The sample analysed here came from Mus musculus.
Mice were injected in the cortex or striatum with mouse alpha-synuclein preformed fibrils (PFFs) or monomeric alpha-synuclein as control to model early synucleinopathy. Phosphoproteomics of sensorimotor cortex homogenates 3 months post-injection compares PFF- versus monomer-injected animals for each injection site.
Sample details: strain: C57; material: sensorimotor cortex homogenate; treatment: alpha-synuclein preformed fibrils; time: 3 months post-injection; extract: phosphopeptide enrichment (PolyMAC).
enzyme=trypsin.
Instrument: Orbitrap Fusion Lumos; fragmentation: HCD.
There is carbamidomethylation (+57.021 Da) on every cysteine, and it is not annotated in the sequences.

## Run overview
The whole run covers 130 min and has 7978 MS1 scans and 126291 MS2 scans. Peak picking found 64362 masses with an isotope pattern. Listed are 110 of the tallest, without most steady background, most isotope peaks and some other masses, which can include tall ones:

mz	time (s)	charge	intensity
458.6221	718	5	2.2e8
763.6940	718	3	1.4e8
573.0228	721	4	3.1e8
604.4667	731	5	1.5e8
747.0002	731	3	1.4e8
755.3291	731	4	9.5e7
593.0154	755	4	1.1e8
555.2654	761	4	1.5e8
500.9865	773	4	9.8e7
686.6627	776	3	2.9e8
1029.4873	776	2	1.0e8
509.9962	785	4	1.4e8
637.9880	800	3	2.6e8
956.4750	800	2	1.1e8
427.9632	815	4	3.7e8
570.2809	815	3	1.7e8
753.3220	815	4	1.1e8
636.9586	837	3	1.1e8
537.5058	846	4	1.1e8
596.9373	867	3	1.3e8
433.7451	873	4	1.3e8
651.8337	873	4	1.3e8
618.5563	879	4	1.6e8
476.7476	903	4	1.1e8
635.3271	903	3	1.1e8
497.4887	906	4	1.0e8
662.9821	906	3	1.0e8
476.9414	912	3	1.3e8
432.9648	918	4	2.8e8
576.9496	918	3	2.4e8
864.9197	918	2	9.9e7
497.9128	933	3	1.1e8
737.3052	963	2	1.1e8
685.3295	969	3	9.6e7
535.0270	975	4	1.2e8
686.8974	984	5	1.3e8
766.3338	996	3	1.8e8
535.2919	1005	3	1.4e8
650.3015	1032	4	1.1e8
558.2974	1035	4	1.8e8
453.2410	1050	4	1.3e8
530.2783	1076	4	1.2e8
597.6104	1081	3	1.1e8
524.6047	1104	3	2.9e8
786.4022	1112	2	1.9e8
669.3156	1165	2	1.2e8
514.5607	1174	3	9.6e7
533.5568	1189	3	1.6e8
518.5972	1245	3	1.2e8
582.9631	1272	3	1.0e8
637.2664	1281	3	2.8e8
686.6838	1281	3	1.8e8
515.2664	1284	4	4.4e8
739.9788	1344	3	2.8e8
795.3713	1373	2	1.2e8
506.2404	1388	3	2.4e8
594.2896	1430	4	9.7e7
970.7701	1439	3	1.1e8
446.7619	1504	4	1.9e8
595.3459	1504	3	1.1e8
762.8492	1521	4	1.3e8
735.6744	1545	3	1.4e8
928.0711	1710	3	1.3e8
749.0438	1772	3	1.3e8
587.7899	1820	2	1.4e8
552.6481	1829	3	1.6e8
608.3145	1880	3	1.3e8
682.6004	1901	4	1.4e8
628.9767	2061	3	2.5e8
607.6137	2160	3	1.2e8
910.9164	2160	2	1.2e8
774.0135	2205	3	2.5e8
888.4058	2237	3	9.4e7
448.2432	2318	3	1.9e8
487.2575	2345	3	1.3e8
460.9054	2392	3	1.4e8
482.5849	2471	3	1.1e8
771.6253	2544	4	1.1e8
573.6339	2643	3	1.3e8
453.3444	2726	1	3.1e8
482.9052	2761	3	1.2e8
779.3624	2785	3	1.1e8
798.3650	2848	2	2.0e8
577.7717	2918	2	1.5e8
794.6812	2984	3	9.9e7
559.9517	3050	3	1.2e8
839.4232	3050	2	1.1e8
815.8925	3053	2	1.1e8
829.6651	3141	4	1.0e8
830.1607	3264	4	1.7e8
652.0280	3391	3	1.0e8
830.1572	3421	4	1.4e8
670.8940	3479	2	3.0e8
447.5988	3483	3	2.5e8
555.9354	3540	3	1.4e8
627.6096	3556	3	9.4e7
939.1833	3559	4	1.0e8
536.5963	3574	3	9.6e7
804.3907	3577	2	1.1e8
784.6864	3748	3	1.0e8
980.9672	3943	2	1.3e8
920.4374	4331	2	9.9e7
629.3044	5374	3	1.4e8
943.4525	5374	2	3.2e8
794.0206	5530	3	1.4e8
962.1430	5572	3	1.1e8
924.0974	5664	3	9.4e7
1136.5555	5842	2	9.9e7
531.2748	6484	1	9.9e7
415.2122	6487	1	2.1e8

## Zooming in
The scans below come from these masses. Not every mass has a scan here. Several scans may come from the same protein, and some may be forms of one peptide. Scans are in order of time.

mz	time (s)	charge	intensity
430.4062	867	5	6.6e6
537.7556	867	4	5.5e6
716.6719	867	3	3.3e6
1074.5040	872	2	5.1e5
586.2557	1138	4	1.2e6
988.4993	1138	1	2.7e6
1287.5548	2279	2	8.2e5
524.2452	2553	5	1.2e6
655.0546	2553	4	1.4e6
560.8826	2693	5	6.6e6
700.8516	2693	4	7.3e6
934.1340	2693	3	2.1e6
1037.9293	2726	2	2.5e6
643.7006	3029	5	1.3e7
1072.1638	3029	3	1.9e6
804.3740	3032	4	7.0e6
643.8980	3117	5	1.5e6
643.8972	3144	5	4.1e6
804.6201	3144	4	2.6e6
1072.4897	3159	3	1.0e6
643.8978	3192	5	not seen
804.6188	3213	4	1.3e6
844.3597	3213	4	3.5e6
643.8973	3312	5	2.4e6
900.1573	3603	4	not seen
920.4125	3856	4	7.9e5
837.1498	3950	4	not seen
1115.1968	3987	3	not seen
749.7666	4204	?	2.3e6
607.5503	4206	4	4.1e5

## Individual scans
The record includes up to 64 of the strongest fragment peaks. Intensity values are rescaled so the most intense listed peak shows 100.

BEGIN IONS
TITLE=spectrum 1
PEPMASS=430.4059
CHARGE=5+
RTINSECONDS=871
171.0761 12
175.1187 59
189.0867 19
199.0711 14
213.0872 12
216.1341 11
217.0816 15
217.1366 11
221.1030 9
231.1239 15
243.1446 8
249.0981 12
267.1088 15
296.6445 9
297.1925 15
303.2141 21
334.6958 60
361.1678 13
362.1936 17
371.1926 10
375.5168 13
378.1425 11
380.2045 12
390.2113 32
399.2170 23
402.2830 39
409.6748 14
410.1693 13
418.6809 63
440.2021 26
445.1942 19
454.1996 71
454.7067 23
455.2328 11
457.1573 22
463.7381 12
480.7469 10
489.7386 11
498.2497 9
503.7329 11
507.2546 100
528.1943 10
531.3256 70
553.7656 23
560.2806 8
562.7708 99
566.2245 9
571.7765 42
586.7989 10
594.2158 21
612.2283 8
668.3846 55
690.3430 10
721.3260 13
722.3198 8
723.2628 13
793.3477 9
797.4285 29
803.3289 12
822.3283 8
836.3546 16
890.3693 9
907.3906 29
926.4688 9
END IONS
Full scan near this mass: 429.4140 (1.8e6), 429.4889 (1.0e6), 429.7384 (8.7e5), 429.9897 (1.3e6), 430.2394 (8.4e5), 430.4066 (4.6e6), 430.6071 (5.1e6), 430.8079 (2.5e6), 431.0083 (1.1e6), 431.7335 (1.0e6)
Annotation: 175.1187 y1 +R; 303.2141 y2 +K; 402.2830 y3 +V; 531.3256 y4 +E; 668.3846 y5 +H; 334.6958 y5(2+); 797.4285 y6 +E; 399.2170 y6(2+); 926.4688 y7 +E; 463.7381 y7(2+); 507.2546 y8(2+) +S; 571.7765 y9(2+) +E; 243.1446 b2 +NK; 380.2045 b3 +H; 296.6445 b5(2+) +PD; 721.3260 b6 +E; 361.1678 b6(2+); 836.3546 b7 +D; 418.6809 b7(2+); 907.3906 b8 +A; 454.1996 b8(2+); 503.7329 b9(2+) +V; 390.2113 y6-H2O(2+); 498.2497 y8-H2O(2+); 562.7708 y9-H2O(2+); 362.1936 b3-H2O; 409.6748 b7-H2O(2+); 410.1693 b7-NH3(2+); 890.3693 b8-NH3; 445.1942 b8-H2O(2+); 189.0867 int(ES-CO); 199.0711 int(ES-H2O); 213.0872 int(PD); 217.0816 int(ES); 249.0981 int(EH-H2O); 267.1088 int(EH); 457.1573 int(PDED); 528.1943 int(PDEDA)
Possible sequences: {"NKHPDEDAVESEEHEVKR": "99%"}
Source protein: Serine/threonine-protein phosphatase 4 regulatory subunit 2 (Ppp4r2, Q0VGB7)

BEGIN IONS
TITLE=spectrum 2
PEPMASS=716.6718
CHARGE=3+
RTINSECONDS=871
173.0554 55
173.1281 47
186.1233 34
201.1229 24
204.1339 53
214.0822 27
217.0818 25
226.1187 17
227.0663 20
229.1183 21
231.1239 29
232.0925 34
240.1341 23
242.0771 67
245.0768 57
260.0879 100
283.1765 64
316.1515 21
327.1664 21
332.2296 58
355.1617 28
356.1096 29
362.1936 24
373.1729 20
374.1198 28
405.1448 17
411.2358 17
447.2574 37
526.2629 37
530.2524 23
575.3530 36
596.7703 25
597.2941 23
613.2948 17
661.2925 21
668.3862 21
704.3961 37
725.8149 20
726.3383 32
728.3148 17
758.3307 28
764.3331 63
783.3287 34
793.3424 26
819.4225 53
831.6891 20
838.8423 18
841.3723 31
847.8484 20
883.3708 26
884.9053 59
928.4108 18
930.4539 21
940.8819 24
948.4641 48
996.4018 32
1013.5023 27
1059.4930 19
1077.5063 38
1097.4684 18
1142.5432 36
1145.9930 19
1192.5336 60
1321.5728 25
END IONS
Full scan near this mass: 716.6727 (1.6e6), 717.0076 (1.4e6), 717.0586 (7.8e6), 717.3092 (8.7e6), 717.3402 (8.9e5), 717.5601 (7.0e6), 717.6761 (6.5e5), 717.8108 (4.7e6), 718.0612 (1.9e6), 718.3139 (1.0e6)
Annotation: 668.3862 y5; 1013.5023 y8 +SEE; 1142.5432 y9 +E; 884.9053 y15(2+); 226.1187 b2-NH3; 362.1936 b3-H2O
Possible sequences: {"NKHPDEDAVESEEHEVKR": "60%", "other": "40%"}
Source protein: Serine/threonine-protein phosphatase 4 regulatory subunit 2 (Ppp4r2, Q0VGB7), if the peptide is right

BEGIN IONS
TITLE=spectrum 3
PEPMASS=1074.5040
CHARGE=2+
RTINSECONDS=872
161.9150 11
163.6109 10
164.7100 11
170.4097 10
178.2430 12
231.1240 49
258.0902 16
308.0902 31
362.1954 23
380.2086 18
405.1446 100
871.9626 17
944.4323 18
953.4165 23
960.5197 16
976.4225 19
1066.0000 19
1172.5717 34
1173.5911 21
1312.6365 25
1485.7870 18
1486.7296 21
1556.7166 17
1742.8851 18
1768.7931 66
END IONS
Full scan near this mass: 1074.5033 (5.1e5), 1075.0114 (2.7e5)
Annotation: 1312.6365 y11; 1556.7166 y13 +ED; 1768.7931 y15 +PD; 953.4165 y16(2+) +H; 380.2086 b3 +NKH; 944.4323 y16-H2O(2+); 362.1954 b3-H2O; 1066.0000 prec-NH3(2+)
Possible sequences: {"NKHPDEDAVESEEHEVKR": "60%", "other": "40%"}
Source protein: Serine/threonine-protein phosphatase 4 regulatory subunit 2 (Ppp4r2, Q0VGB7), if the peptide is right

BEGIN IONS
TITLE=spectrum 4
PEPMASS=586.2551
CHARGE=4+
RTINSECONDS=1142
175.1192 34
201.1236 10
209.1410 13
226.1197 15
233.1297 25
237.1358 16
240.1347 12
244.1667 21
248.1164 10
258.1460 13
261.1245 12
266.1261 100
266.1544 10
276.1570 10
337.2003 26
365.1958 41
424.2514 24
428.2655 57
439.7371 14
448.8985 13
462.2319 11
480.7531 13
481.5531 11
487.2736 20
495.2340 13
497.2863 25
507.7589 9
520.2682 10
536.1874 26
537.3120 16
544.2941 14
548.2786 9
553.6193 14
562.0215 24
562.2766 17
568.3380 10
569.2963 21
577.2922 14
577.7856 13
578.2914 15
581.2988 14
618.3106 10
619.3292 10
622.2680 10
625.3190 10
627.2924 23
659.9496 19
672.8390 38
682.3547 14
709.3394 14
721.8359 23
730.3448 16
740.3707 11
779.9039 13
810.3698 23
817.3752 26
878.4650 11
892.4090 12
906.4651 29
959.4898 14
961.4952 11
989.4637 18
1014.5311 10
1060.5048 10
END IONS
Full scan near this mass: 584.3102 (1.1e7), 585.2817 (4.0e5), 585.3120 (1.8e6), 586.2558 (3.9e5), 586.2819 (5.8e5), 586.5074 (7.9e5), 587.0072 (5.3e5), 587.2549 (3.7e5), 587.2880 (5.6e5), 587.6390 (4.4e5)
Annotation: 175.1192 y1 +R; 428.2655 y4 +PGV; 721.8359 y13(2+); 481.5531 y13(3+); 659.9496 y17(3+); 266.1261 b3 +AGH; 365.1958 b4 +V; 625.3190 b6 +PY; 497.2863 y5-H3PO4; 959.4898 y10-H3PO4; 544.2941 y11-H3PO4(2+); 672.8390 y13-H3PO4(2+); 730.3448 y14-H3PO4(2+); 810.3698 y15-H3PO4(2+); 248.1164 b3-H2O; 337.2003 a4; 536.1874 int(PYCD)
Possible sequences: {"AGHVPYCDPCKGPNGHS(+79.97)PGVR": "99%"}
Source protein: Zinc finger FYVE domain-containing protein 1 (Zfyve1, Q810J8)

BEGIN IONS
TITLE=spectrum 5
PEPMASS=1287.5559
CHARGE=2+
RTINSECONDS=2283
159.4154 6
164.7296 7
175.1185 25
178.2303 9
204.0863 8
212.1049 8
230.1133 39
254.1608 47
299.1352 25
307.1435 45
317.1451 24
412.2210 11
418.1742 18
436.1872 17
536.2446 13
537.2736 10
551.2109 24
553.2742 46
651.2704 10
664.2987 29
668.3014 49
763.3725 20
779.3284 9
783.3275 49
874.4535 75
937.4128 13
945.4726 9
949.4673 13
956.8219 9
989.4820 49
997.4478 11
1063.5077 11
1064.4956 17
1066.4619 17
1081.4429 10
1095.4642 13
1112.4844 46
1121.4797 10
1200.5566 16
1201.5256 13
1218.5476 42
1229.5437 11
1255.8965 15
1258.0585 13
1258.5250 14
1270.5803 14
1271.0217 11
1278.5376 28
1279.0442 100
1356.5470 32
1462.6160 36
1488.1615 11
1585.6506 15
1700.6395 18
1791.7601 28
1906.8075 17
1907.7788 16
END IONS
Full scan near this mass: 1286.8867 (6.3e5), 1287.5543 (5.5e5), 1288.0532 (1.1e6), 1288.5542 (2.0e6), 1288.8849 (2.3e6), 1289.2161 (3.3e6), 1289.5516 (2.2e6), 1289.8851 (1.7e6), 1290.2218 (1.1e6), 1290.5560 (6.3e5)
Annotation: 175.1185 y1 +R; 874.4535 y7; 989.4820 y8 +D; 1218.5476 y10 +ND; 1462.6160 y12 +ED; 1791.7601 y15 +LTD; 1906.8075 y16 +D; 254.1608 b2 +RP; 553.2742 b5 +SPD; 668.3014 b6 +D; 783.3275 b7 +D; 997.4478 b9 +LT; 1112.4844 b10 +D; 1356.5470 b12 +ED; 1700.6395 b15 +NDD; 1200.5566 y10-H2O; 1201.5256 y10-NH3; 536.2446 b5-NH3; 651.2704 b6-NH3; 1095.4642 b10-NH3; 1278.5376 prec-H2O(2+); 1279.0442 prec-NH3(2+)
Possible sequences: {"RPSPDDDLTDEDNDDMQLQAQR": "90%"}
Source protein: E3 ubiquitin-protein ligase NEDD4 (Nedd4, P46935)

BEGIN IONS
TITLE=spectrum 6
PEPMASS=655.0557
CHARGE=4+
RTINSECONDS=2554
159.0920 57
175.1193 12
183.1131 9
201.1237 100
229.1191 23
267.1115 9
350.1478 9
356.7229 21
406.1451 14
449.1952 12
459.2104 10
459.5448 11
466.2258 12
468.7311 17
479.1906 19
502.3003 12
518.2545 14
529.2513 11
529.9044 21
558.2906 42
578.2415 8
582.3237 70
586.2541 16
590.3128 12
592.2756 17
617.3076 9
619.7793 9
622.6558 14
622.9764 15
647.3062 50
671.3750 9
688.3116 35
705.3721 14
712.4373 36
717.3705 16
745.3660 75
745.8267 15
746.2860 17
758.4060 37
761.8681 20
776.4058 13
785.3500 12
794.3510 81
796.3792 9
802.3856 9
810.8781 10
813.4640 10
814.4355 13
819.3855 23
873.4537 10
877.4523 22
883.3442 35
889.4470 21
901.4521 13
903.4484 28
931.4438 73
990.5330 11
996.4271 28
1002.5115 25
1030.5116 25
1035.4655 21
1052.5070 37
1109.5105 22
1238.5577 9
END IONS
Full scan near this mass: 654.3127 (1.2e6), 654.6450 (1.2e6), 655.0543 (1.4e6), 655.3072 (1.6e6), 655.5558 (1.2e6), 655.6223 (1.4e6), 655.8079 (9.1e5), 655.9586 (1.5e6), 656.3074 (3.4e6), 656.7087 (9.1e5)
Annotation: 175.1193 y1 +R; 449.1952 y3 +NC; 586.2541 y4 +H; 746.2860 y5 +C; 883.3442 y6 +H; 996.4271 y7 +L; 1109.5105 y8 +I; 1238.5577 y9 +E; 619.7793 y9(2+); 688.3116 y10(2+) +H; 459.2104 y10(3+); 745.8267 y11(2+) +D; 794.3510 y12(2+) +P; 529.9044 y12(3+); 745.3660 b7; 931.4438 b8 +W; 466.2258 b8(2+); 1030.5116 b9 +V; 785.3500 y12-H2O(2+); 802.3856 b14-H2O(2+); 717.3705 a7; 903.4484 a8; 350.1478 int(PDH); 479.1906 int(PDHE); 592.2756 int(PDHEI); 617.3076 int(PAYWV); 159.0920 Imm-W; 459.5448 y10(3+) M+1
Possible sequences: {"DAARPAYWVPDHEILHCHNCR": "99%"}
Source protein: Zinc finger FYVE domain-containing protein 1 (Zfyve1, Q810J8)

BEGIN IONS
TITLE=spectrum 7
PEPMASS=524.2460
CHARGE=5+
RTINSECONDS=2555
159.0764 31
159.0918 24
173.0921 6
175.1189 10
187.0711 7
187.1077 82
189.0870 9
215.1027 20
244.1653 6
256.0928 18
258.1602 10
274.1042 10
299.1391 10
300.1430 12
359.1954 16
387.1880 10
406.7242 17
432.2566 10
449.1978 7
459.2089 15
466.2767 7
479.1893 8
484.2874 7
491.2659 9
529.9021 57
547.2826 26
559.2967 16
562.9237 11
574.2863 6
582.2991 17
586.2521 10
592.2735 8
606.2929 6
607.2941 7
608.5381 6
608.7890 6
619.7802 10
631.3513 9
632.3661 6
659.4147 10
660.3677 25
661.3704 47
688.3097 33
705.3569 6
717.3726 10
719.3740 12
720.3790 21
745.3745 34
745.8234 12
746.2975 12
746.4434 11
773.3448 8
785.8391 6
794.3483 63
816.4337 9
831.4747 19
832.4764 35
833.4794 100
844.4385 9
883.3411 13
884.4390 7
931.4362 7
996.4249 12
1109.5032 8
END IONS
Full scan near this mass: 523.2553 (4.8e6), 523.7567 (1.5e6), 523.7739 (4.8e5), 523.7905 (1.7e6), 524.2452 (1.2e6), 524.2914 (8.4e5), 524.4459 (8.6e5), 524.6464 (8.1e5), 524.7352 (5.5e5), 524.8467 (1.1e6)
The same neutral mass as scan 6, at another charge and at about the same time. Shared peaks include scan 6's y7, y8, y9(2+), y10(2+), y10(3+), y11(2+), y12(2+) and y12(3+).
Annotation: 175.1189 y1 +R; 586.2521 y4 +HNC; 883.3411 y6 +HC; 996.4249 y7 +L; 1109.5032 y8 +I; 619.7802 y9(2+) +E; 688.3097 y10(2+) +H; 459.2089 y10(3+); 745.8234 y11(2+) +D; 794.3483 y12(2+) +P; 529.9021 y12(3+); 562.9237 y13(3+) +V; 187.0711 b2 +DA; 582.2991 b6; 931.4362 b8 +YW; 785.8391 y12-NH3(2+); 159.0764 a2; 479.1893 int(PDHE); 592.2735 int(PDHEI); 705.3569 int(PDHEIL); 159.0918 Imm-W
Possible sequences: {"DAARPAYWVPDHEILHCHNCR": "99%"}
Source protein: Zinc finger FYVE domain-containing protein 1 (Zfyve1, Q810J8)

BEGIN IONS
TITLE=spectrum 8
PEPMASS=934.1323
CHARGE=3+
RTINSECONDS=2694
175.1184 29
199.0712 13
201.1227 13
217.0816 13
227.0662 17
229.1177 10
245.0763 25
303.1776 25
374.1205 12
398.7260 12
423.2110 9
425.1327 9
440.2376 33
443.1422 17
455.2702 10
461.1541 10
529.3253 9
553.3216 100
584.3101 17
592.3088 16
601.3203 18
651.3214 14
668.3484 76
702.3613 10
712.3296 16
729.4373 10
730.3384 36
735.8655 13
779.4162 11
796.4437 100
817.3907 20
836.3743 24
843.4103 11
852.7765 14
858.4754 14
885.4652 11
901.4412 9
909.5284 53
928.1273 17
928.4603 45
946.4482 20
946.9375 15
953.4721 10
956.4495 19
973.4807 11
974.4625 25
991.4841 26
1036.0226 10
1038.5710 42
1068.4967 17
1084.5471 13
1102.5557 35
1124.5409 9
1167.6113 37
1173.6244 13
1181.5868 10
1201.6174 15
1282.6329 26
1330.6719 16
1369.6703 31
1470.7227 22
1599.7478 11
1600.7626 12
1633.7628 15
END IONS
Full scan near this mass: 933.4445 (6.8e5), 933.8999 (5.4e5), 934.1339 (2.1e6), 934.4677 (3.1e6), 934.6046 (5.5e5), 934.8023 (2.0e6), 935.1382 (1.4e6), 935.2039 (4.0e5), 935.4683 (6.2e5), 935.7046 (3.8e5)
Annotation: 175.1184 y1 +R; 303.1776 y2 +Q; 440.2376 y3 +H; 553.3216 y4 +L; 668.3484 y5 +D; 796.4437 y6 +K; 398.7260 y6(2+); 909.5284 y7 +I; 455.2702 y7(2+); 1038.5710 y8 +E; 1167.6113 y9 +E; 584.3101 y9(2+); 1282.6329 y10 +D; 1369.6703 y11 +S; 1470.7227 y12 +T; 735.8655 y12(2+); 1599.7478 y13 +E; 1036.0226 y17(2+); 852.7765 y21(3+); 245.0763 b2 +ED; 374.1205 b3 +E; 461.1541 b4 +S; 730.3384 b6 +IR; 974.4625 b8 +PF; 1102.5557 b9 +K; 1201.6174 b10 +V; 601.3203 b10(2+); 1330.6719 b11 +E; 1633.7628 b14 +TSD; 817.3907 b14(2+); 946.4482 b16(2+) +EE; 1124.5409 b19(2+) +IKD; 423.2110 y3-NH3; 651.3214 y5-NH3; 779.4162 y6-NH3; 227.0662 b2-H2O; 443.1422 b4-H2O; 712.3296 b6-H2O; 956.4495 b8-H2O; 1084.5471 b9-H2O; 592.3088 b10-H2O(2+); 217.0816 a2; 1173.6244 a10; 928.1273 prec-H2O(3+); 928.4603 prec-NH3(3+); 201.1227 int(SI); 229.1177 int(VE); 529.3253 int(RPFK); 1600.7626 y13 M+1
Possible sequences: {"EDESIRPFKVETSDEEIKDLHQR": "99%"}
Source protein: Epoxide hydrolase 1 (Ephx1, Q9D379)

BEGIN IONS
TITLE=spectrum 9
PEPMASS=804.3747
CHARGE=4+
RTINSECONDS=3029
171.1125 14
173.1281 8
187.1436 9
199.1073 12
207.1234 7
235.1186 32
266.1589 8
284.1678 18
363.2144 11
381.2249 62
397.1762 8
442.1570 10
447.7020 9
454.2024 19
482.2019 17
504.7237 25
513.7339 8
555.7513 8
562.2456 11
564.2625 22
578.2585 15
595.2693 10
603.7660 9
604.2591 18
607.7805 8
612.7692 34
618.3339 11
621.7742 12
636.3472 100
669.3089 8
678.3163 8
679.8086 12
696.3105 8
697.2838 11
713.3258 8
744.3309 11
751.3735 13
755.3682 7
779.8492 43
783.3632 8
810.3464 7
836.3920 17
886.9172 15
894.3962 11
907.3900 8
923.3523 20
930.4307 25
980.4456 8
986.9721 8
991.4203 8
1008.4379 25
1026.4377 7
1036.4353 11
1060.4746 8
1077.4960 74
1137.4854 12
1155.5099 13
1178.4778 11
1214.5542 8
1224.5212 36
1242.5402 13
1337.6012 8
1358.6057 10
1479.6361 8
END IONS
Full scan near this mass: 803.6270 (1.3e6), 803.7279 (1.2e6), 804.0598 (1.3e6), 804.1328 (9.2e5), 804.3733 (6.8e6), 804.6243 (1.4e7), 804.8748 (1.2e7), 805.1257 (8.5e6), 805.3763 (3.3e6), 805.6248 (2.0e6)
Annotation: 381.2249 y3 +PHK; 636.3472 y6 +PSA; 751.3735 y7 +D; 980.4456 y9 +ND; 1077.4960 y10 +P; 1214.5542 y11 +H; 607.7805 y11(2+); 1358.6057 y13 +GS; 679.8086 y13(2+); 744.3309 y14(2+) +E; 779.8492 y15(2+) +A; 836.3920 y16(2+) +I; 886.9172 y17(2+) +T; 930.4307 y18(2+) +S; 986.9721 y19(2+) +L; 199.1073 b2 +TP; 894.3962 b8; 447.7020 b8(2+); 1008.4379 b9 +N; 504.7237 b9(2+); 1155.5099 b10 +F; 578.2585 b10(2+); 1242.5402 b11 +S; 621.7742 b11(2+); 678.3163 b12(2+) +L; 713.3258 b20(3+); 266.1589 y2-H2O; 363.2144 y3-H2O; 618.3339 y6-H2O; 1060.4746 y10-NH3; 397.1762 b4-H2O; 991.4203 b9-NH3; 1224.5212 b11-H2O; 612.7692 b11-H2O(2+); 669.3089 b12-H2O(2+); 171.1125 a2; 207.1234 int(HP-CO); 235.1186 int(HP); 442.1570 int(PNDD)
Possible sequences: {"TPSELHNDNFSLSTIAEGSHPNDDPSAPHK": "99%"}
Source protein: Isoform 2 of Chondroitin sulfate proteoglycan 5 (Cspg5, Q71M36-2)

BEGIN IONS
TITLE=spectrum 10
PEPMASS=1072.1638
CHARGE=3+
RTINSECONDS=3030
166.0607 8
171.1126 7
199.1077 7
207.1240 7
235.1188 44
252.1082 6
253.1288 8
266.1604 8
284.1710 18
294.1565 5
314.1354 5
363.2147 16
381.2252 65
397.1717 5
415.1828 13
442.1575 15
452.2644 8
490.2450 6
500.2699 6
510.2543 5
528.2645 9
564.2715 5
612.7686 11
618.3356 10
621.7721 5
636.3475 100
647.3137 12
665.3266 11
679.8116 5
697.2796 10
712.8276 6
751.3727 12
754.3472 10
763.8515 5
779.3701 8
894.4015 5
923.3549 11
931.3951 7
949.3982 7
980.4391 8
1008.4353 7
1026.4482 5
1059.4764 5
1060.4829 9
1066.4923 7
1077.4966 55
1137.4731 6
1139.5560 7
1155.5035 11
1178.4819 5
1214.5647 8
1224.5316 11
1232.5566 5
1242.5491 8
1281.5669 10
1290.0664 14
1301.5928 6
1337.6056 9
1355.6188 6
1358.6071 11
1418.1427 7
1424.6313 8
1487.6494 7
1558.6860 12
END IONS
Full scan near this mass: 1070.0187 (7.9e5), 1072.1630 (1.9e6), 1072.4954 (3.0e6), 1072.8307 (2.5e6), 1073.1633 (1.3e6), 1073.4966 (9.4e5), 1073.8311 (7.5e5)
The same neutral mass as scan 9, at another charge and at about the same time. Recurring here: that scan's y3, y6, y7, y9, y10, y11, y13 and y13(2+).
Annotation: 284.1710 y2 +HK; 381.2252 y3 +P; 452.2644 y4 +A; 636.3475 y6 +PS; 751.3727 y7 +D; 980.4391 y9 +ND; 1077.4966 y10 +P; 1214.5647 y11 +H; 1301.5928 y12 +S; 1358.6071 y13 +G; 679.8116 y13(2+); 1487.6494 y14 +E; 1558.6860 y15 +A; 199.1077 b2 +TP; 415.1828 b4 +SE; 528.2645 b5 +L; 665.3266 b6 +H; 779.3701 b7 +N; 894.4015 b8 +D; 1008.4353 b9 +N; 1155.5035 b10 +F; 1242.5491 b11 +S; 621.7721 b11(2+); 1355.6188 b12 +L; 1232.5566 b23(2+); 1290.0664 b24(2+) +D; 266.1604 y2-H2O; 363.2147 y3-H2O; 618.3356 y6-H2O; 1059.4764 y10-H2O; 1060.4829 y10-NH3; 397.1717 b4-H2O; 510.2543 b5-H2O; 647.3137 b6-H2O; 1224.5316 b11-H2O; 612.7686 b11-H2O(2+); 1337.6056 b12-H2O; 1424.6313 b13-H2O; 712.8276 b13-H2O(2+); 763.8515 b14-NH3(2+); 1281.5669 b24-NH3(2+); 171.1126 a2; 500.2699 a5; 1066.4923 prec-NH3(3+); 207.1240 int(HP-CO); 235.1188 int(HP); 252.1082 int(HN); 314.1354 int(PSE); 442.1575 int(PNDD)
Possible sequences: {"TPSELHNDNFSLSTIAEGSHPNDDPSAPHK": "99%"}
Source protein: Isoform 2 of Chondroitin sulfate proteoglycan 5 (Cspg5, Q71M36-2)

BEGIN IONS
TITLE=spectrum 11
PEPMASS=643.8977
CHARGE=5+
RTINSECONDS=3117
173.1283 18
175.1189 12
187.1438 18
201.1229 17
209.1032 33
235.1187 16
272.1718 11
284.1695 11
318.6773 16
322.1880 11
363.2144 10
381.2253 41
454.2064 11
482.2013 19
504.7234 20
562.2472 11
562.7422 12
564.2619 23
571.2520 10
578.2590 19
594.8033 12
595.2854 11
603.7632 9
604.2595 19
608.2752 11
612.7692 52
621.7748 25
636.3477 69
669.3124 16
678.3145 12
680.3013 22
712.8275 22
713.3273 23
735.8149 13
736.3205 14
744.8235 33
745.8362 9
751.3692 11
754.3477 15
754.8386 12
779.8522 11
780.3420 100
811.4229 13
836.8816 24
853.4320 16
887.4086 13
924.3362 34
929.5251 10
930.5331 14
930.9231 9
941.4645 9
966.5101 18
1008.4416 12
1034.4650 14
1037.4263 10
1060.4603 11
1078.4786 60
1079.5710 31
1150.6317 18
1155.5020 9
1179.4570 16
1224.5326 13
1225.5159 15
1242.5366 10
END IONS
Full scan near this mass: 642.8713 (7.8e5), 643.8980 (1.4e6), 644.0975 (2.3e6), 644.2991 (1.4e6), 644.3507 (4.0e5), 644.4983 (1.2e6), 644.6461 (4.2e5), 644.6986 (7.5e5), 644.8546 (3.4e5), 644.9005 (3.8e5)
Against scan 9, the neutral mass is about 0.98 Da heavier. Recurring here: scan 9's b10(2+), b11, b11(2+), b12(2+), b20(3+), y3, y6 and y7. Shifted by that mass, divided by the ion's charge: scan 9's y10 to 1078.4786, y11(2+) to 608.2752, y13(2+) to 680.3013, y14(2+) to 744.8235, y15(2+) to 780.3420.
Annotation: 284.1695 y2 +HK; 381.2253 y3 +P; 636.3477 y6 +PSA; 318.6773 y6(2+); 751.3692 y7 +D; 1078.4786 y10 +PN(+0.98)D; 608.2752 y11(2+) +H; 680.3013 y13(2+) +GS; 744.8235 y14(2+) +E; 780.3420 y15(2+) +A; 836.8816 y16(2+) +I; 887.4086 y17(2+) +T; 930.9231 y18(2+) +S; 1008.4416 b9; 504.7234 b9(2+); 1155.5020 b10 +F; 578.2590 b10(2+); 1242.5366 b11 +S; 621.7748 b11(2+); 678.3145 b12(2+) +L; 713.3273 b20(3+); 363.2144 y3-H2O; 1060.4603 y10-H2O; 735.8149 y14-H2O(2+); 1224.5326 b11-H2O; 1225.5159 b11-NH3; 612.7692 b11-H2O(2+); 669.3124 b12-H2O(2+); 712.8275 b13-H2O(2+); 173.1283 int(SL-CO); 201.1229 int(SL); 235.1187 int(HP); 736.3205 y14-H2O(2+) M+1
Possible sequences: {"TPSELHNDNFSLSTIAEGSHPN(+0.98)DDPSAPHK": "95%"}
Source protein: Isoform 2 of Chondroitin sulfate proteoglycan 5 (Cspg5, Q71M36-2)

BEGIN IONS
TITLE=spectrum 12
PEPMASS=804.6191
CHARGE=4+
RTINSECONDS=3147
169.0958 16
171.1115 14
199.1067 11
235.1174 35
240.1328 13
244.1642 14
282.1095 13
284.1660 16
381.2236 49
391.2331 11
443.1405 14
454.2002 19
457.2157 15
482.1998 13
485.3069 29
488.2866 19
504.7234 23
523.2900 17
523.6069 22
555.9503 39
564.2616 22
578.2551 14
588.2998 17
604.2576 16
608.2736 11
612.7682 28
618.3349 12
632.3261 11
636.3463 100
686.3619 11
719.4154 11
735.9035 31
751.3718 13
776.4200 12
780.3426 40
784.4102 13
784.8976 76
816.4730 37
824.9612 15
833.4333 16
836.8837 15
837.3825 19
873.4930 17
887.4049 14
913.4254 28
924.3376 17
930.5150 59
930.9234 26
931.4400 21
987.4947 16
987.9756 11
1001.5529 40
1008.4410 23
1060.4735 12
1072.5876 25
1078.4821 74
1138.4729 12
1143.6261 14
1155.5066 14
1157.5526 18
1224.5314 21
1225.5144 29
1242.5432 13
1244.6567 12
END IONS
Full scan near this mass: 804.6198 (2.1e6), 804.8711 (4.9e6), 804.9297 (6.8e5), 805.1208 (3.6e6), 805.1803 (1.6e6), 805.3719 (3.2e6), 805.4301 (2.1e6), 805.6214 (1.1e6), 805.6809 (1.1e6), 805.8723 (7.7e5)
The same neutral mass as scan 11, in a different charge state and at about the same time. The peaks in common include scan 11's y6, y7, y10, y11(2+), y15(2+), y16(2+), y17(2+) and y18(2+).
Annotation: 381.2236 y3 +PHK; 636.3463 y6 +PSA; 751.3718 y7 +D; 1078.4821 y10 +PN(+0.98)D; 608.2736 y11(2+) +H; 780.3426 y15(2+); 836.8837 y16(2+) +I; 887.4049 y17(2+) +T; 930.9234 y18(2+) +S; 199.1067 b2 +TP; 1008.4410 b9; 504.7234 b9(2+); 1155.5066 b10 +F; 578.2551 b10(2+); 1242.5432 b11 +S; 618.3349 y6-H2O; 1060.4735 y10-H2O; 1138.4729 b10-NH3; 1224.5314 b11-H2O; 1225.5144 b11-NH3; 612.7682 b11-H2O(2+); 171.1115 a2; 443.1405 int(PN(+0.98)DD); 837.3825 y16(2+) M+1
Possible sequences: {"TPSELHNDNFSLSTIAEGSHPN(+0.98)DDPSAPHK": "85%", "other": "15%"}
Source protein: Isoform 2 of Chondroitin sulfate proteoglycan 5 (Cspg5, Q71M36-2)

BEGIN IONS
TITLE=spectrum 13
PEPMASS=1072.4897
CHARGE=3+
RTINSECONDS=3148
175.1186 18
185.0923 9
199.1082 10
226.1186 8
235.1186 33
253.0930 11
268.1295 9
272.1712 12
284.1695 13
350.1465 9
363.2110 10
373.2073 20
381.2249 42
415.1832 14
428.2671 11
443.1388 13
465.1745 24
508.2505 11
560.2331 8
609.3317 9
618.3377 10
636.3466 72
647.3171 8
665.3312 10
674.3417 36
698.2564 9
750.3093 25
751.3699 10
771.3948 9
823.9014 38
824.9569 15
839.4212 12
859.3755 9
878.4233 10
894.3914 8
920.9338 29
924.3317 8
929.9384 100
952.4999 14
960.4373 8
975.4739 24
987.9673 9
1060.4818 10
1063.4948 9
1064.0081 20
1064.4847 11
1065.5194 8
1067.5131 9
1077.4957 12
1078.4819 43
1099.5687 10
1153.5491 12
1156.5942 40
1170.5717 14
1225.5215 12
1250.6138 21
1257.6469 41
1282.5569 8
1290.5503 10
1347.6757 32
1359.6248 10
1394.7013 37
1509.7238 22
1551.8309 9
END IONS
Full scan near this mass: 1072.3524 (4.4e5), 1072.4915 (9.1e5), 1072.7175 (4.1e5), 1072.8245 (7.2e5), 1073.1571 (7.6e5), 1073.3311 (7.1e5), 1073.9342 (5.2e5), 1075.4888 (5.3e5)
Same neutral mass as scan 12, in a different charge state and at about the same time. A modification may sit on another residue here, which would move the fragments between the two sites. Shared peaks include scan 12's b2, y3, y6 and y7.
Annotation: 284.1695 y2 +HK; 381.2249 y3 +P; 636.3466 y6 +PSA; 751.3699 y7 +D; 1077.4957 y10 +PND; 199.1082 b2 +TP; 415.1832 b4 +SE; 665.3312 b6 +LH; 894.3914 b8 +ND; 1290.5503 b24(2+); 363.2110 y3-H2O; 618.3377 y6-H2O; 1060.4818 y10-NH3; 268.1295 b3-H2O; 647.3171 b6-H2O; 1225.5215 b11-H2O; 920.9338 b17-NH3(2+); 373.2073 int(STIA)
Possible sequences: {"TPSELHNDN(+0.98)FSLSTIAEGSHPNDDPSAPHK": "50%", "TPSELHNDNFSLSTIAEGSHPN(+0.98)DDPSAPHK": "20%", "TPSELHN(+0.98)DNFSLSTIAEGSHPNDDPSAPHK": "5%", "other": "25%"}
Source protein: Isoform 2 of Chondroitin sulfate proteoglycan 5 (Cspg5, Q71M36-2), if the peptide is right

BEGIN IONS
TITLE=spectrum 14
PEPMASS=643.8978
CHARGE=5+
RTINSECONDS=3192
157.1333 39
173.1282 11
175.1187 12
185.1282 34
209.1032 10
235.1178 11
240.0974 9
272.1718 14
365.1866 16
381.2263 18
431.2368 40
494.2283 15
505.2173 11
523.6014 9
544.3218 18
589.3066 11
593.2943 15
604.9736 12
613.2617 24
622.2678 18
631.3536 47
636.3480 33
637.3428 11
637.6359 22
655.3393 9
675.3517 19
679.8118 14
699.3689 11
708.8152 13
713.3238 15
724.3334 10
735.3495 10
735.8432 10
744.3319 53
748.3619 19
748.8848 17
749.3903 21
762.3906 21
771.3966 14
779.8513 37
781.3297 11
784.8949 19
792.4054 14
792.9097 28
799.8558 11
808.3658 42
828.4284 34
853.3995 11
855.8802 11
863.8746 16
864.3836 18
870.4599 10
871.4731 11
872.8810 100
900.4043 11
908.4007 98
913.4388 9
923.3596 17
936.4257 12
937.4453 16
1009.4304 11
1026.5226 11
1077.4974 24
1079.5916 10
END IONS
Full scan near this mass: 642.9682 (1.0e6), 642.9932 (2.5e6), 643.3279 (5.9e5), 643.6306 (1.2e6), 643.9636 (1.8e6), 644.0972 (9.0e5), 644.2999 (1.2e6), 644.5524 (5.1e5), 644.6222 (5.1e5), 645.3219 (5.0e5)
Annotation: 381.2263 y3 +PHK; 636.3480 y6 +PSA; 1077.4974 y10; 679.8118 y13(2+) +GSH; 744.3319 y14(2+) +E; 779.8513 y15(2+) +A; 1009.4304 b9; 505.2173 b9(2+); 622.2678 b11(2+) +FS; 613.2617 b11-H2O(2+); 713.3238 b13-H2O(2+)
Possible sequences: {"TPSELHNDN(+0.98)FSLSTIAEGSHPNDDPSAPHK": "50%", "TPSELHN(+0.98)DNFSLSTIAEGSHPNDDPSAPHK": "35%", "other": "15%"}
Source protein: Isoform 2 of Chondroitin sulfate proteoglycan 5 (Cspg5, Q71M36-2)

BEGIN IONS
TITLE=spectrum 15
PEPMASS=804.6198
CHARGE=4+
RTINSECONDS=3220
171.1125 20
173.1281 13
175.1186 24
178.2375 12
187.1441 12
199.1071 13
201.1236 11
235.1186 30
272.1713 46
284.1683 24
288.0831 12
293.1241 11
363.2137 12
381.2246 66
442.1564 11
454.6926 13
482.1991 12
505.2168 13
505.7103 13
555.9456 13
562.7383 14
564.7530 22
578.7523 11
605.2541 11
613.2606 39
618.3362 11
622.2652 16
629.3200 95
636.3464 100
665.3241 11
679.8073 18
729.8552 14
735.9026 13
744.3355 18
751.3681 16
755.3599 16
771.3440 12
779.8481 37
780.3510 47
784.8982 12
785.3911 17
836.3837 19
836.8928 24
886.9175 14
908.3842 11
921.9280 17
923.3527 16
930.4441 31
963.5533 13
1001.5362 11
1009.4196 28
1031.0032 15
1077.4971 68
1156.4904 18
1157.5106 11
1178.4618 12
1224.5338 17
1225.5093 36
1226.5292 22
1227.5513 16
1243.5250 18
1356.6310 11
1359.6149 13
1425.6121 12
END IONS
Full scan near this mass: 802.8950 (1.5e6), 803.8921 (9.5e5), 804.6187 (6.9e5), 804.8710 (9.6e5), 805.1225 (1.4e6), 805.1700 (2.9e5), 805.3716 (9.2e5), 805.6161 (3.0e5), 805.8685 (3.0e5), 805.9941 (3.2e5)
Same neutral mass as scan 11, at another charge, but 2 min later. A modification may sit on another residue here, which would move the fragments between the two sites. The peaks in common include scan 11's y2, y3, y6 and y7.
Annotation: 284.1683 y2 +HK; 381.2246 y3 +P; 636.3464 y6 +PSA; 751.3681 y7 +D; 1077.4971 y10 +PND; 679.8073 y13(2+) +GSH; 744.3355 y14(2+) +E; 779.8481 y15(2+) +A; 836.3837 y16(2+) +I; 886.9175 y17(2+) +T; 930.4441 y18(2+) +S; 199.1071 b2 +TP; 665.3241 b6; 780.3510 b7 +N(+0.98); 1009.4196 b9 +DN; 505.2168 b9(2+); 1156.4904 b10 +F; 578.7523 b10(2+); 1243.5250 b11 +S; 622.2652 b11(2+); 1356.6310 b12 +L; 363.2137 y3-H2O; 618.3362 y6-H2O; 771.3440 y15-NH3(2+); 921.9280 y18-NH3(2+); 1225.5093 b11-H2O; 613.2606 b11-H2O(2+); 1425.6121 b13-H2O; 1224.5338 b23-NH3(2+); 171.1125 a2; 173.1281 int(SL-CO); 201.1236 int(SL); 235.1186 int(HP); 442.1564 int(PNDD); 836.8928 y16(2+) M+1
Possible sequences: {"TPSELHN(+0.98)DNFSLSTIAEGSHPNDDPSAPHK": "65%", "TPSELHNDN(+0.98)FSLSTIAEGSHPNDDPSAPHK": "35%"}
Source protein: Isoform 2 of Chondroitin sulfate proteoglycan 5 (Cspg5, Q71M36-2)

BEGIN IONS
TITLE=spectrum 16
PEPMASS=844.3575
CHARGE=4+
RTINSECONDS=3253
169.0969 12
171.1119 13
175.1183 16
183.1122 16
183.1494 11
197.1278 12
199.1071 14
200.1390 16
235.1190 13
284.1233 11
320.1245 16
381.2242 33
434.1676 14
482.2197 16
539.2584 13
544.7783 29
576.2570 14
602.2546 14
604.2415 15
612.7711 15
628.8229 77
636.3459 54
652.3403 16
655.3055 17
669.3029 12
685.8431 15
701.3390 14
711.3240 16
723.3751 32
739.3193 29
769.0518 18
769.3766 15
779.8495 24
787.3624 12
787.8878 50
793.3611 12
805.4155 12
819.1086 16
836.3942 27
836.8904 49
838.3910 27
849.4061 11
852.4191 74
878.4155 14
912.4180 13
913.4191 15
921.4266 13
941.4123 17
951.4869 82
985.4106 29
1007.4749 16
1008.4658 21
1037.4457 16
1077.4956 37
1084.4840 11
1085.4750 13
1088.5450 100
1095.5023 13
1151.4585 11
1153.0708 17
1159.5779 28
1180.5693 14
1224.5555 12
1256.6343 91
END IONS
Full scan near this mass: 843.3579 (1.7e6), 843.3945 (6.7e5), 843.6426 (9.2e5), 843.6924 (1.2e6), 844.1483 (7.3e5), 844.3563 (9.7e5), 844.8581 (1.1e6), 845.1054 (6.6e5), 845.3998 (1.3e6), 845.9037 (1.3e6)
Annotation: 381.2242 y3 +PHK; 636.3459 y6 +PSA; 1077.4956 y10; 539.2584 y10(2+); 779.8495 y15(2+); 836.3942 y16(2+) +I; 199.1071 b2 +TP; 482.2197 y9-NH3(2+); 878.4155 y17-NH3(2+); 921.4266 y18-H3PO4(2+); 612.7711 b11-H3PO4(2+); 669.3029 b12-H3PO4(2+); 171.1119 a2; 836.8904 y16(2+) M+1
Possible sequences: {"TPS(+79.97)ELHNDNFSLS(+79.97)TIAEGSHPNDDPSAPHK": "30%", "TPS(+79.97)ELHNDNFSLST(+79.97)IAEGSHPNDDPSAPHK": "15%", "T(+79.97)PSELHNDNFSLS(+79.97)TIAEGSHPNDDPSAPHK": "15%", "TPSELHNDNFS(+79.97)LS(+79.97)TIAEGSHPNDDPSAPHK": "10%", "other": "30%"}
Source protein: Isoform 2 of Chondroitin sulfate proteoglycan 5 (Cspg5, Q71M36-2), if the peptide is right

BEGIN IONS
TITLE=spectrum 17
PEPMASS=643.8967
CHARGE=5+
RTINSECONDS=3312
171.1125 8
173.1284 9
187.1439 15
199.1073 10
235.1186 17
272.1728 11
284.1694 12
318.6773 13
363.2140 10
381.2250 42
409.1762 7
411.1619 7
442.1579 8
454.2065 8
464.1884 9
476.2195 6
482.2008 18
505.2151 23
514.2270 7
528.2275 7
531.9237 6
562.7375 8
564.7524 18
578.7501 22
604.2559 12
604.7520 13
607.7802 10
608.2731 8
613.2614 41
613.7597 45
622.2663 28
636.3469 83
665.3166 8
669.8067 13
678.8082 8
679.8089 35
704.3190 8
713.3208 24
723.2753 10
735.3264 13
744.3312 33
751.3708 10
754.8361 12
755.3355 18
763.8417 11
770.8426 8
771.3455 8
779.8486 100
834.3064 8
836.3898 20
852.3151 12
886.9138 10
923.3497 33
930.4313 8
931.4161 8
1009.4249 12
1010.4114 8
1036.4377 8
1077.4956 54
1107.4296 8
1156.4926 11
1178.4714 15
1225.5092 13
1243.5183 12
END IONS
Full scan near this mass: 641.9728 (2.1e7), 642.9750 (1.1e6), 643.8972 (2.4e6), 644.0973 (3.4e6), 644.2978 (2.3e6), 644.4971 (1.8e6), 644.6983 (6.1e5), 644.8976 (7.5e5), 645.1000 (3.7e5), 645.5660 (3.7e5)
Annotation: 284.1694 y2 +HK; 381.2250 y3 +P; 636.3469 y6 +PSA; 318.6773 y6(2+); 751.3708 y7 +D; 1077.4956 y10 +PND; 607.7802 y11(2+) +H; 679.8089 y13(2+) +GS; 744.3312 y14(2+) +E; 779.8486 y15(2+) +A; 836.3898 y16(2+) +I; 886.9138 y17(2+) +T; 930.4313 y18(2+) +S; 199.1073 b2 +TP; 1009.4249 b9; 505.2151 b9(2+); 1156.4926 b10 +F; 578.7501 b10(2+); 1243.5183 b11 +S; 622.2663 b11(2+); 678.8082 b12(2+) +L; 363.2140 y3-H2O; 735.3264 y14-H2O(2+); 770.8426 y15-H2O(2+); 1225.5092 b11-H2O; 613.2614 b11-H2O(2+); 669.8067 b12-H2O(2+); 713.3208 b13-H2O(2+); 763.8417 b14-H2O(2+); 171.1125 a2; 235.1186 int(HP); 411.1619 int(EGSH); 442.1579 int(PNDD); 464.1884 int(HPND); 613.7597 b11-H2O(2+) M+1; 771.3455 y15-H2O(2+) M+1
Possible sequences: {"TPSELHNDN(+0.98)FSLSTIAEGSHPNDDPSAPHK": "50%", "TPSELHN(+0.98)DNFSLSTIAEGSHPNDDPSAPHK": "45%"}
Source protein: Isoform 2 of Chondroitin sulfate proteoglycan 5 (Cspg5, Q71M36-2)

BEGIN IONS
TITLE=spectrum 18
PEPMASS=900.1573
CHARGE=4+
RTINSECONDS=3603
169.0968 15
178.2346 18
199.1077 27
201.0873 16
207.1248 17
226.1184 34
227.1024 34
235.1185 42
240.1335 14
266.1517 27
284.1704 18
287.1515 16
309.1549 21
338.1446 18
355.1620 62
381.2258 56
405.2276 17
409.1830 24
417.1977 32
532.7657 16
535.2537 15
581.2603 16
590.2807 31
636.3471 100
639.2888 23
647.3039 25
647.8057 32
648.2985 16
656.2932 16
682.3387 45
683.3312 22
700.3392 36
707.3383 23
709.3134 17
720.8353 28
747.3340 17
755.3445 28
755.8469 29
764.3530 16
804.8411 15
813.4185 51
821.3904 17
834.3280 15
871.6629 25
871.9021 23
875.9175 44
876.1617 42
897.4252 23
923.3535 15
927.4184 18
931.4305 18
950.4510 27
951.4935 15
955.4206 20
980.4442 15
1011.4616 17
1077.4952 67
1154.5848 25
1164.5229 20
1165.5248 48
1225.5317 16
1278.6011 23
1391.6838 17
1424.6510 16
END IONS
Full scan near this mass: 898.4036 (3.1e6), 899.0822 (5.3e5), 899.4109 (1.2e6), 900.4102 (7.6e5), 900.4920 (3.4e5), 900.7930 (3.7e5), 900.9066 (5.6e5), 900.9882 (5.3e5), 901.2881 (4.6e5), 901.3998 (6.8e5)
Relative to scan 9, the neutral mass is about 383.13 Da heavier. Recurring here: scan 9's y3, y6, y9 and y10.
Annotation: 284.1704 y2 +HK; 381.2258 y3 +P; 636.3471 y6 +PSA; 980.4442 y9 +NDD; 1077.4952 y10 +P; 405.2276 b3 +FRT; 747.3340 b19(3+); 287.1515 b2-NH3; 700.3392 b6-H3PO4; 813.4185 b7-H3PO4; 532.7657 b9-H3PO4(2+); 590.2807 b10-H3PO4(2+); 647.3039 b11-H3PO4(2+); 720.8353 b12-H3PO4(2+); 764.3530 b13-H3PO4(2+); 804.8411 b13-NH3(2+); 955.4206 b16-NH3(2+); 1011.4616 b17-H2O(2+); 647.8057 b11-H3PO4(2+) M+1
Possible sequences: {"FRTPS(+79.97)ELHNDNFSLSTIAEGSHPNDDPSAPHK": "75%", "FRT(+79.97)PSELHNDNFSLSTIAEGSHPNDDPSAPHK": "10%"}
Source protein: Isoform 2 of Chondroitin sulfate proteoglycan 5 (Cspg5, Q71M36-2)

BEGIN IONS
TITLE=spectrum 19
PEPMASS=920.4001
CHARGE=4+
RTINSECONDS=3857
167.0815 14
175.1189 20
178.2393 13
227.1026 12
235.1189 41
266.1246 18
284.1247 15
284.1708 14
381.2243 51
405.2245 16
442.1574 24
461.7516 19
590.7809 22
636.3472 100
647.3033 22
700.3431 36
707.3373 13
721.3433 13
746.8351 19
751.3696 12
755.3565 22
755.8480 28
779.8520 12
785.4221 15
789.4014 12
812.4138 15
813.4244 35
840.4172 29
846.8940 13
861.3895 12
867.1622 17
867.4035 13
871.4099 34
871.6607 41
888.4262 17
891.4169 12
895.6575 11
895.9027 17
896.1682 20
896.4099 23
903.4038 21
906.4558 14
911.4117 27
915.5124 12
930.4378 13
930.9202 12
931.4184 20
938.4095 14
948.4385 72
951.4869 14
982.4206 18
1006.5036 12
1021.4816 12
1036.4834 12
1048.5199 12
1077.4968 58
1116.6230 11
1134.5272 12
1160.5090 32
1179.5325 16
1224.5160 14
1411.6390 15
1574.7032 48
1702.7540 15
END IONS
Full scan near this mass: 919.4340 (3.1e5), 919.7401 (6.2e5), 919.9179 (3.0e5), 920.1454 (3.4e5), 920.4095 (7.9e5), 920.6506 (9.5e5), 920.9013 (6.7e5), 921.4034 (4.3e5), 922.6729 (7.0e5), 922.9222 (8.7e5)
Annotation: 284.1708 y2 +HK; 381.2243 y3 +P; 636.3472 y6 +PSA; 751.3696 y7 +D; 1077.4968 y10 +PND; 779.8520 y15(2+); 930.4378 y18(2+) +STI; 405.2245 b3 +FRT; 911.4117 b7; 1160.5090 b19(2+); 1021.4816 y20-H3PO4(2+); 700.3431 b6-H3PO4; 813.4244 b7-H3PO4; 1179.5325 b10-H3PO4; 647.3033 b11-H3PO4(2+); 895.6575 prec-H3PO4(4+); 442.1574 int(PNDD); 895.9027 prec-H3PO4(4+) M+1
Possible sequences: {"FRTPS(+79.97)ELHNDNFS(+79.97)LSTIAEGSHPNDDPSAPHK isolated at M+1": "55%", "FRTPS(+79.97)ELHNDNFSLS(+79.97)TIAEGSHPNDDPSAPHK isolated at M+1": "15%", "FRTPS(+79.97)ELHNDNFSLST(+79.97)IAEGSHPNDDPSAPHK isolated at M+1": "5%", "other": "25%"}
Source protein: Isoform 2 of Chondroitin sulfate proteoglycan 5 (Cspg5, Q71M36-2), if the peptide is right

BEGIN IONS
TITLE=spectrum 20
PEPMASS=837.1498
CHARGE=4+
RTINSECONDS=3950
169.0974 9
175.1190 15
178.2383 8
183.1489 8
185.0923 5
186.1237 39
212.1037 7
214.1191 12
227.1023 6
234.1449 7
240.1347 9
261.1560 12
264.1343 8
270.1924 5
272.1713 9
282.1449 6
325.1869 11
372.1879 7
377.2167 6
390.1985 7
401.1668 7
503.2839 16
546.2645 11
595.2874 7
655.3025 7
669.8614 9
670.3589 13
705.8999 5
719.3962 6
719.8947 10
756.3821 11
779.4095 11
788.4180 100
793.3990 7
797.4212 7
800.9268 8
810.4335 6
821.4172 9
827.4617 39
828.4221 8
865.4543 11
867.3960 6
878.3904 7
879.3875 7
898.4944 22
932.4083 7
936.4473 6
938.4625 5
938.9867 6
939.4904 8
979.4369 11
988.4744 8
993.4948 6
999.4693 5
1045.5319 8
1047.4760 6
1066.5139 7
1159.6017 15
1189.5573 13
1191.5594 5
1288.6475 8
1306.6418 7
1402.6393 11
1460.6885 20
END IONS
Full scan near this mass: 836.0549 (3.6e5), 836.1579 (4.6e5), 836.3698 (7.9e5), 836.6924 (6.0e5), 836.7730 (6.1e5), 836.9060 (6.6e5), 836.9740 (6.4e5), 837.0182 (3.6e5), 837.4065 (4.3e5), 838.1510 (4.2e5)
Annotation: 175.1190 y1 +R; 878.3904 y8; 979.4369 y9 +T; 1189.5573 y11 +PL; 595.2874 y11(2+); 938.4625 y26(3+); 988.4744 b10; 879.3875 y8 M+1
Possible sequences: {"TPASSSETARPSNS(+79.97)PPLPPSLPLTGTAEEESR isolated at M+2": "35%", "TPASSSETARPS(+79.97)NSPPLPPSLPLTGTAEEESR isolated at M+2": "5%", "T(+79.97)PASSSETARPSNSPPLPPSLPLTGTAEEESR isolated at M+2": "5%", "other": "55%"}
Source protein: Echinoderm microtubule-associated protein-like 4 (Eml4, Q3UMY5), if the peptide is right

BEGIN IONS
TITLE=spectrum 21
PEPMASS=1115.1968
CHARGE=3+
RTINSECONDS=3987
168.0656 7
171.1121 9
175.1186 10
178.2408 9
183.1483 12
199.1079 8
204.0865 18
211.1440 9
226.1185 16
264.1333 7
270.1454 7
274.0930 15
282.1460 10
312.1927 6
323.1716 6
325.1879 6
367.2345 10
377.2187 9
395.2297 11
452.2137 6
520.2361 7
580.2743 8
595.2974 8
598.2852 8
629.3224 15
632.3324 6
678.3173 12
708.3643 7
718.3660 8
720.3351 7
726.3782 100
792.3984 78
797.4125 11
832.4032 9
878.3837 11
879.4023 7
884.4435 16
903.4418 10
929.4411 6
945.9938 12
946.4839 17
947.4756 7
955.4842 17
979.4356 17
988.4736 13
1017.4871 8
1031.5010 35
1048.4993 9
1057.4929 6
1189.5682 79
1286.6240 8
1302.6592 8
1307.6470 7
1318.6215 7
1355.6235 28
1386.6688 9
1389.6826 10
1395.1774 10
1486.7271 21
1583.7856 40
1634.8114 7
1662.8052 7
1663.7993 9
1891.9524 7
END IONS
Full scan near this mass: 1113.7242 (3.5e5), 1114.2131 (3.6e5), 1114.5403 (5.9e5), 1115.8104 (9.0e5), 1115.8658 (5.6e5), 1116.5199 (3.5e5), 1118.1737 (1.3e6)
Annotation: 175.1186 y1 +R; 520.2361 y4 +EES; 878.3837 y8; 979.4356 y9 +T; 1189.5682 y11 +PL; 1302.6592 y12 +L; 1389.6826 y13 +S; 1486.7271 y14 +P; 1583.7856 y15 +P; 792.3984 y15(2+); 945.9938 y18(2+) +PPL; 199.1079 b2 +TP; 270.1454 b3 +A; 988.4736 b10; 1355.6235 b14-H3PO4; 678.3173 b14-H3PO4(2+); 1662.8052 b17-H3PO4; 171.1121 a2; 183.1483 int(PL-CO); 211.1440 int(PL); 264.1333 int(PPS-H2O); 282.1460 int(PPS); 312.1927 int(PLT); 395.2297 int(LPPS); 1663.7993 b17-H3PO4 M+1
Possible sequences: {"TPASSSETARPSNS(+79.97)PPLPPSLPLTGTAEEESR": "70%", "TPASSSETARPS(+79.97)NSPPLPPSLPLTGTAEEESR": "15%", "other": "15%"}
Source protein: Echinoderm microtubule-associated protein-like 4 (Eml4, Q3UMY5)

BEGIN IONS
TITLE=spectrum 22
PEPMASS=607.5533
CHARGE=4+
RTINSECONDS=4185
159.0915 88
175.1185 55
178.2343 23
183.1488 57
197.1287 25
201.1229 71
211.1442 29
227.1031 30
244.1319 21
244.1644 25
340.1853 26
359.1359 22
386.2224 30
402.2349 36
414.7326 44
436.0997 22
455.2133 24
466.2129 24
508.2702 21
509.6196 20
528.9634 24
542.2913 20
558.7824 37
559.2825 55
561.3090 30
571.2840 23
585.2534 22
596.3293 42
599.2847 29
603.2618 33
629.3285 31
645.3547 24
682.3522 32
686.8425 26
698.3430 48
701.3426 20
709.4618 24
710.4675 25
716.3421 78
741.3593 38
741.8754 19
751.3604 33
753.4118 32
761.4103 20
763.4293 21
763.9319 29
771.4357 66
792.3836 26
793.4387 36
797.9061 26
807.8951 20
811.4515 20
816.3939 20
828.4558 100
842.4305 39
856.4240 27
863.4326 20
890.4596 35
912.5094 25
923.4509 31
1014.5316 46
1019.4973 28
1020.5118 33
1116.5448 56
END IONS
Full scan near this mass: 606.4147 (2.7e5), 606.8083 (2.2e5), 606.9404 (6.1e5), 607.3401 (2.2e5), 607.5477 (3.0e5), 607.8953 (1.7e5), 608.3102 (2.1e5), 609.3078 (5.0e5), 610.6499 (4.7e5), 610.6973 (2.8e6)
Annotation: 402.2349 y4; 771.4357 y8; 386.2224 y8(2+); 828.4558 y9 +G; 414.7326 y9(2+); 1014.5316 y10 +W; 629.3285 y12(2+) +GW; 686.8425 y13(2+) +D; 751.3604 y14(2+) +E; 807.8951 y15(2+) +L; 856.4240 y16(2+) +P; 571.2840 y16(3+); 244.1319 b2 +DK; 603.2618 b5 +EET; 716.3421 b6 +L; 201.1229 y2-NH3; 753.4118 y8-H2O; 1019.4973 y19-NH3(2+); 227.1031 b2-NH3; 585.2534 b5-H2O; 698.3430 b6-H2O; 183.1488 int(LP-CO); 211.1442 int(LP); 340.1853 int(PLE); 359.1359 int(DGW); 455.2133 int(PLED); 159.0915 Imm-W
Possible sequences: {"DKEETLPLEDGWWGPGSKPSAK": "99%"}
Source protein: Epoxide hydrolase 1 (Ephx1, Q9D379)

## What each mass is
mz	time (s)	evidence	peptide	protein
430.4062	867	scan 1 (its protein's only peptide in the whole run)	NKHPDEDAVESEEHEVKR	Ppp4r2 (rests on one peptide)
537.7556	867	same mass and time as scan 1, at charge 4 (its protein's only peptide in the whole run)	NKHPDEDAVESEEHEVKR	Ppp4r2 (rests on one peptide)
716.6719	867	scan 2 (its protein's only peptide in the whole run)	NKHPDEDAVESEEHEVKR (uncertain)	Ppp4r2, if the peptide is right (rests on one peptide)
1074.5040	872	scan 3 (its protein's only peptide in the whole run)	NKHPDEDAVESEEHEVKR (uncertain)	Ppp4r2, if the peptide is right (rests on one peptide)
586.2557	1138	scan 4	AGHVPYCDPCKGPNGHS(+79.97)PGVR	Zfyve1
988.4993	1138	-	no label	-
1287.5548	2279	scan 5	RPSPDDDLTDEDNDDMQLQAQR	Nedd4
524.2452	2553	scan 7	DAARPAYWVPDHEILHCHNCR	Zfyve1
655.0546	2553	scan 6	DAARPAYWVPDHEILHCHNCR	Zfyve1
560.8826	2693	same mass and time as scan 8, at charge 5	EDESIRPFKVETSDEEIKDLHQR	Ephx1
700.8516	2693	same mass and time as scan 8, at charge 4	EDESIRPFKVETSDEEIKDLHQR	Ephx1
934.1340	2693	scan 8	EDESIRPFKVETSDEEIKDLHQR	Ephx1
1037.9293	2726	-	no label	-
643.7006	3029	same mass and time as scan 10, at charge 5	TPSELHNDNFSLSTIAEGSHPNDDPSAPHK	Cspg5
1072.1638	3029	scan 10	TPSELHNDNFSLSTIAEGSHPNDDPSAPHK	Cspg5
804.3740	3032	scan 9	TPSELHNDNFSLSTIAEGSHPNDDPSAPHK	Cspg5
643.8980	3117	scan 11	TPSELHNDNFSLSTIAEGSHPN(+0.98)DDPSAPHK	Cspg5
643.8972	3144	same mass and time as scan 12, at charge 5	TPSELHNDNFSLSTIAEGSHPN(+0.98)DDPSAPHK	Cspg5
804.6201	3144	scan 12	TPSELHNDNFSLSTIAEGSHPN(+0.98)DDPSAPHK	Cspg5
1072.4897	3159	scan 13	TPSELHNDN(+0.98)FSLSTIAEGSHPNDDPSAPHK (uncertain)	Cspg5, if the peptide is right
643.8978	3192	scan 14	TPSELHNDN(+0.98)FSLSTIAEGSHPNDDPSAPHK (site uncertain)	Cspg5
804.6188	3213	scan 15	TPSELHN(+0.98)DNFSLSTIAEGSHPNDDPSAPHK (site uncertain)	Cspg5
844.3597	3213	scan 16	TPS(+79.97)ELHNDNFSLS(+79.97)TIAEGSHPNDDPSAPHK (only a guess)	Cspg5, if the peptide is right
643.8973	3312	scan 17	TPSELHNDN(+0.98)FSLSTIAEGSHPNDDPSAPHK (site uncertain)	Cspg5
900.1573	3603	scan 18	FRTPS(+79.97)ELHNDNFSLSTIAEGSHPNDDPSAPHK (site uncertain)	Cspg5
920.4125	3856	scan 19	FRTPS(+79.97)ELHNDNFS(+79.97)LSTIAEGSHPNDDPSAPHK isolated at M+1 (uncertain)	Cspg5, if the peptide is right
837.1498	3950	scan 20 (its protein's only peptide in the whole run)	TPASSSETARPSNS(+79.97)PPLPPSLPLTGTAEEESR isolated at M+2 (only a guess)	Eml4, if the peptide is right (rests on one peptide)
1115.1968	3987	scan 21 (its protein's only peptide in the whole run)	TPASSSETARPSNS(+79.97)PPLPPSLPLTGTAEEESR (site uncertain)	Eml4 (rests on one peptide)
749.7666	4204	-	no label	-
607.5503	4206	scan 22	DKEETLPLEDGWWGPGSKPSAK	Ephx1

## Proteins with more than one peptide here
- Scans 4, 6 and 7: 2 peptides of Zinc finger FYVE domain-containing protein 1 (Zfyve1, Q810J8). These scans cover residues 65-85 and 705-725 of its 777 residues.
- Scans 8 and 22: 2 peptides of Epoxide hydrolase 1 (Ephx1, Q9D379). These scans cover residues 22-66 of its 455 residues.
- Scans 9, 10, 11, 12, 14, 15, 17 and 18: 2 peptides of Isoform 2 of Chondroitin sulfate proteoglycan 5 (Cspg5, Q71M36-2). These scans cover residues 463-494 of its 539 residues. Scans 13, 16 and 19 may belong here too.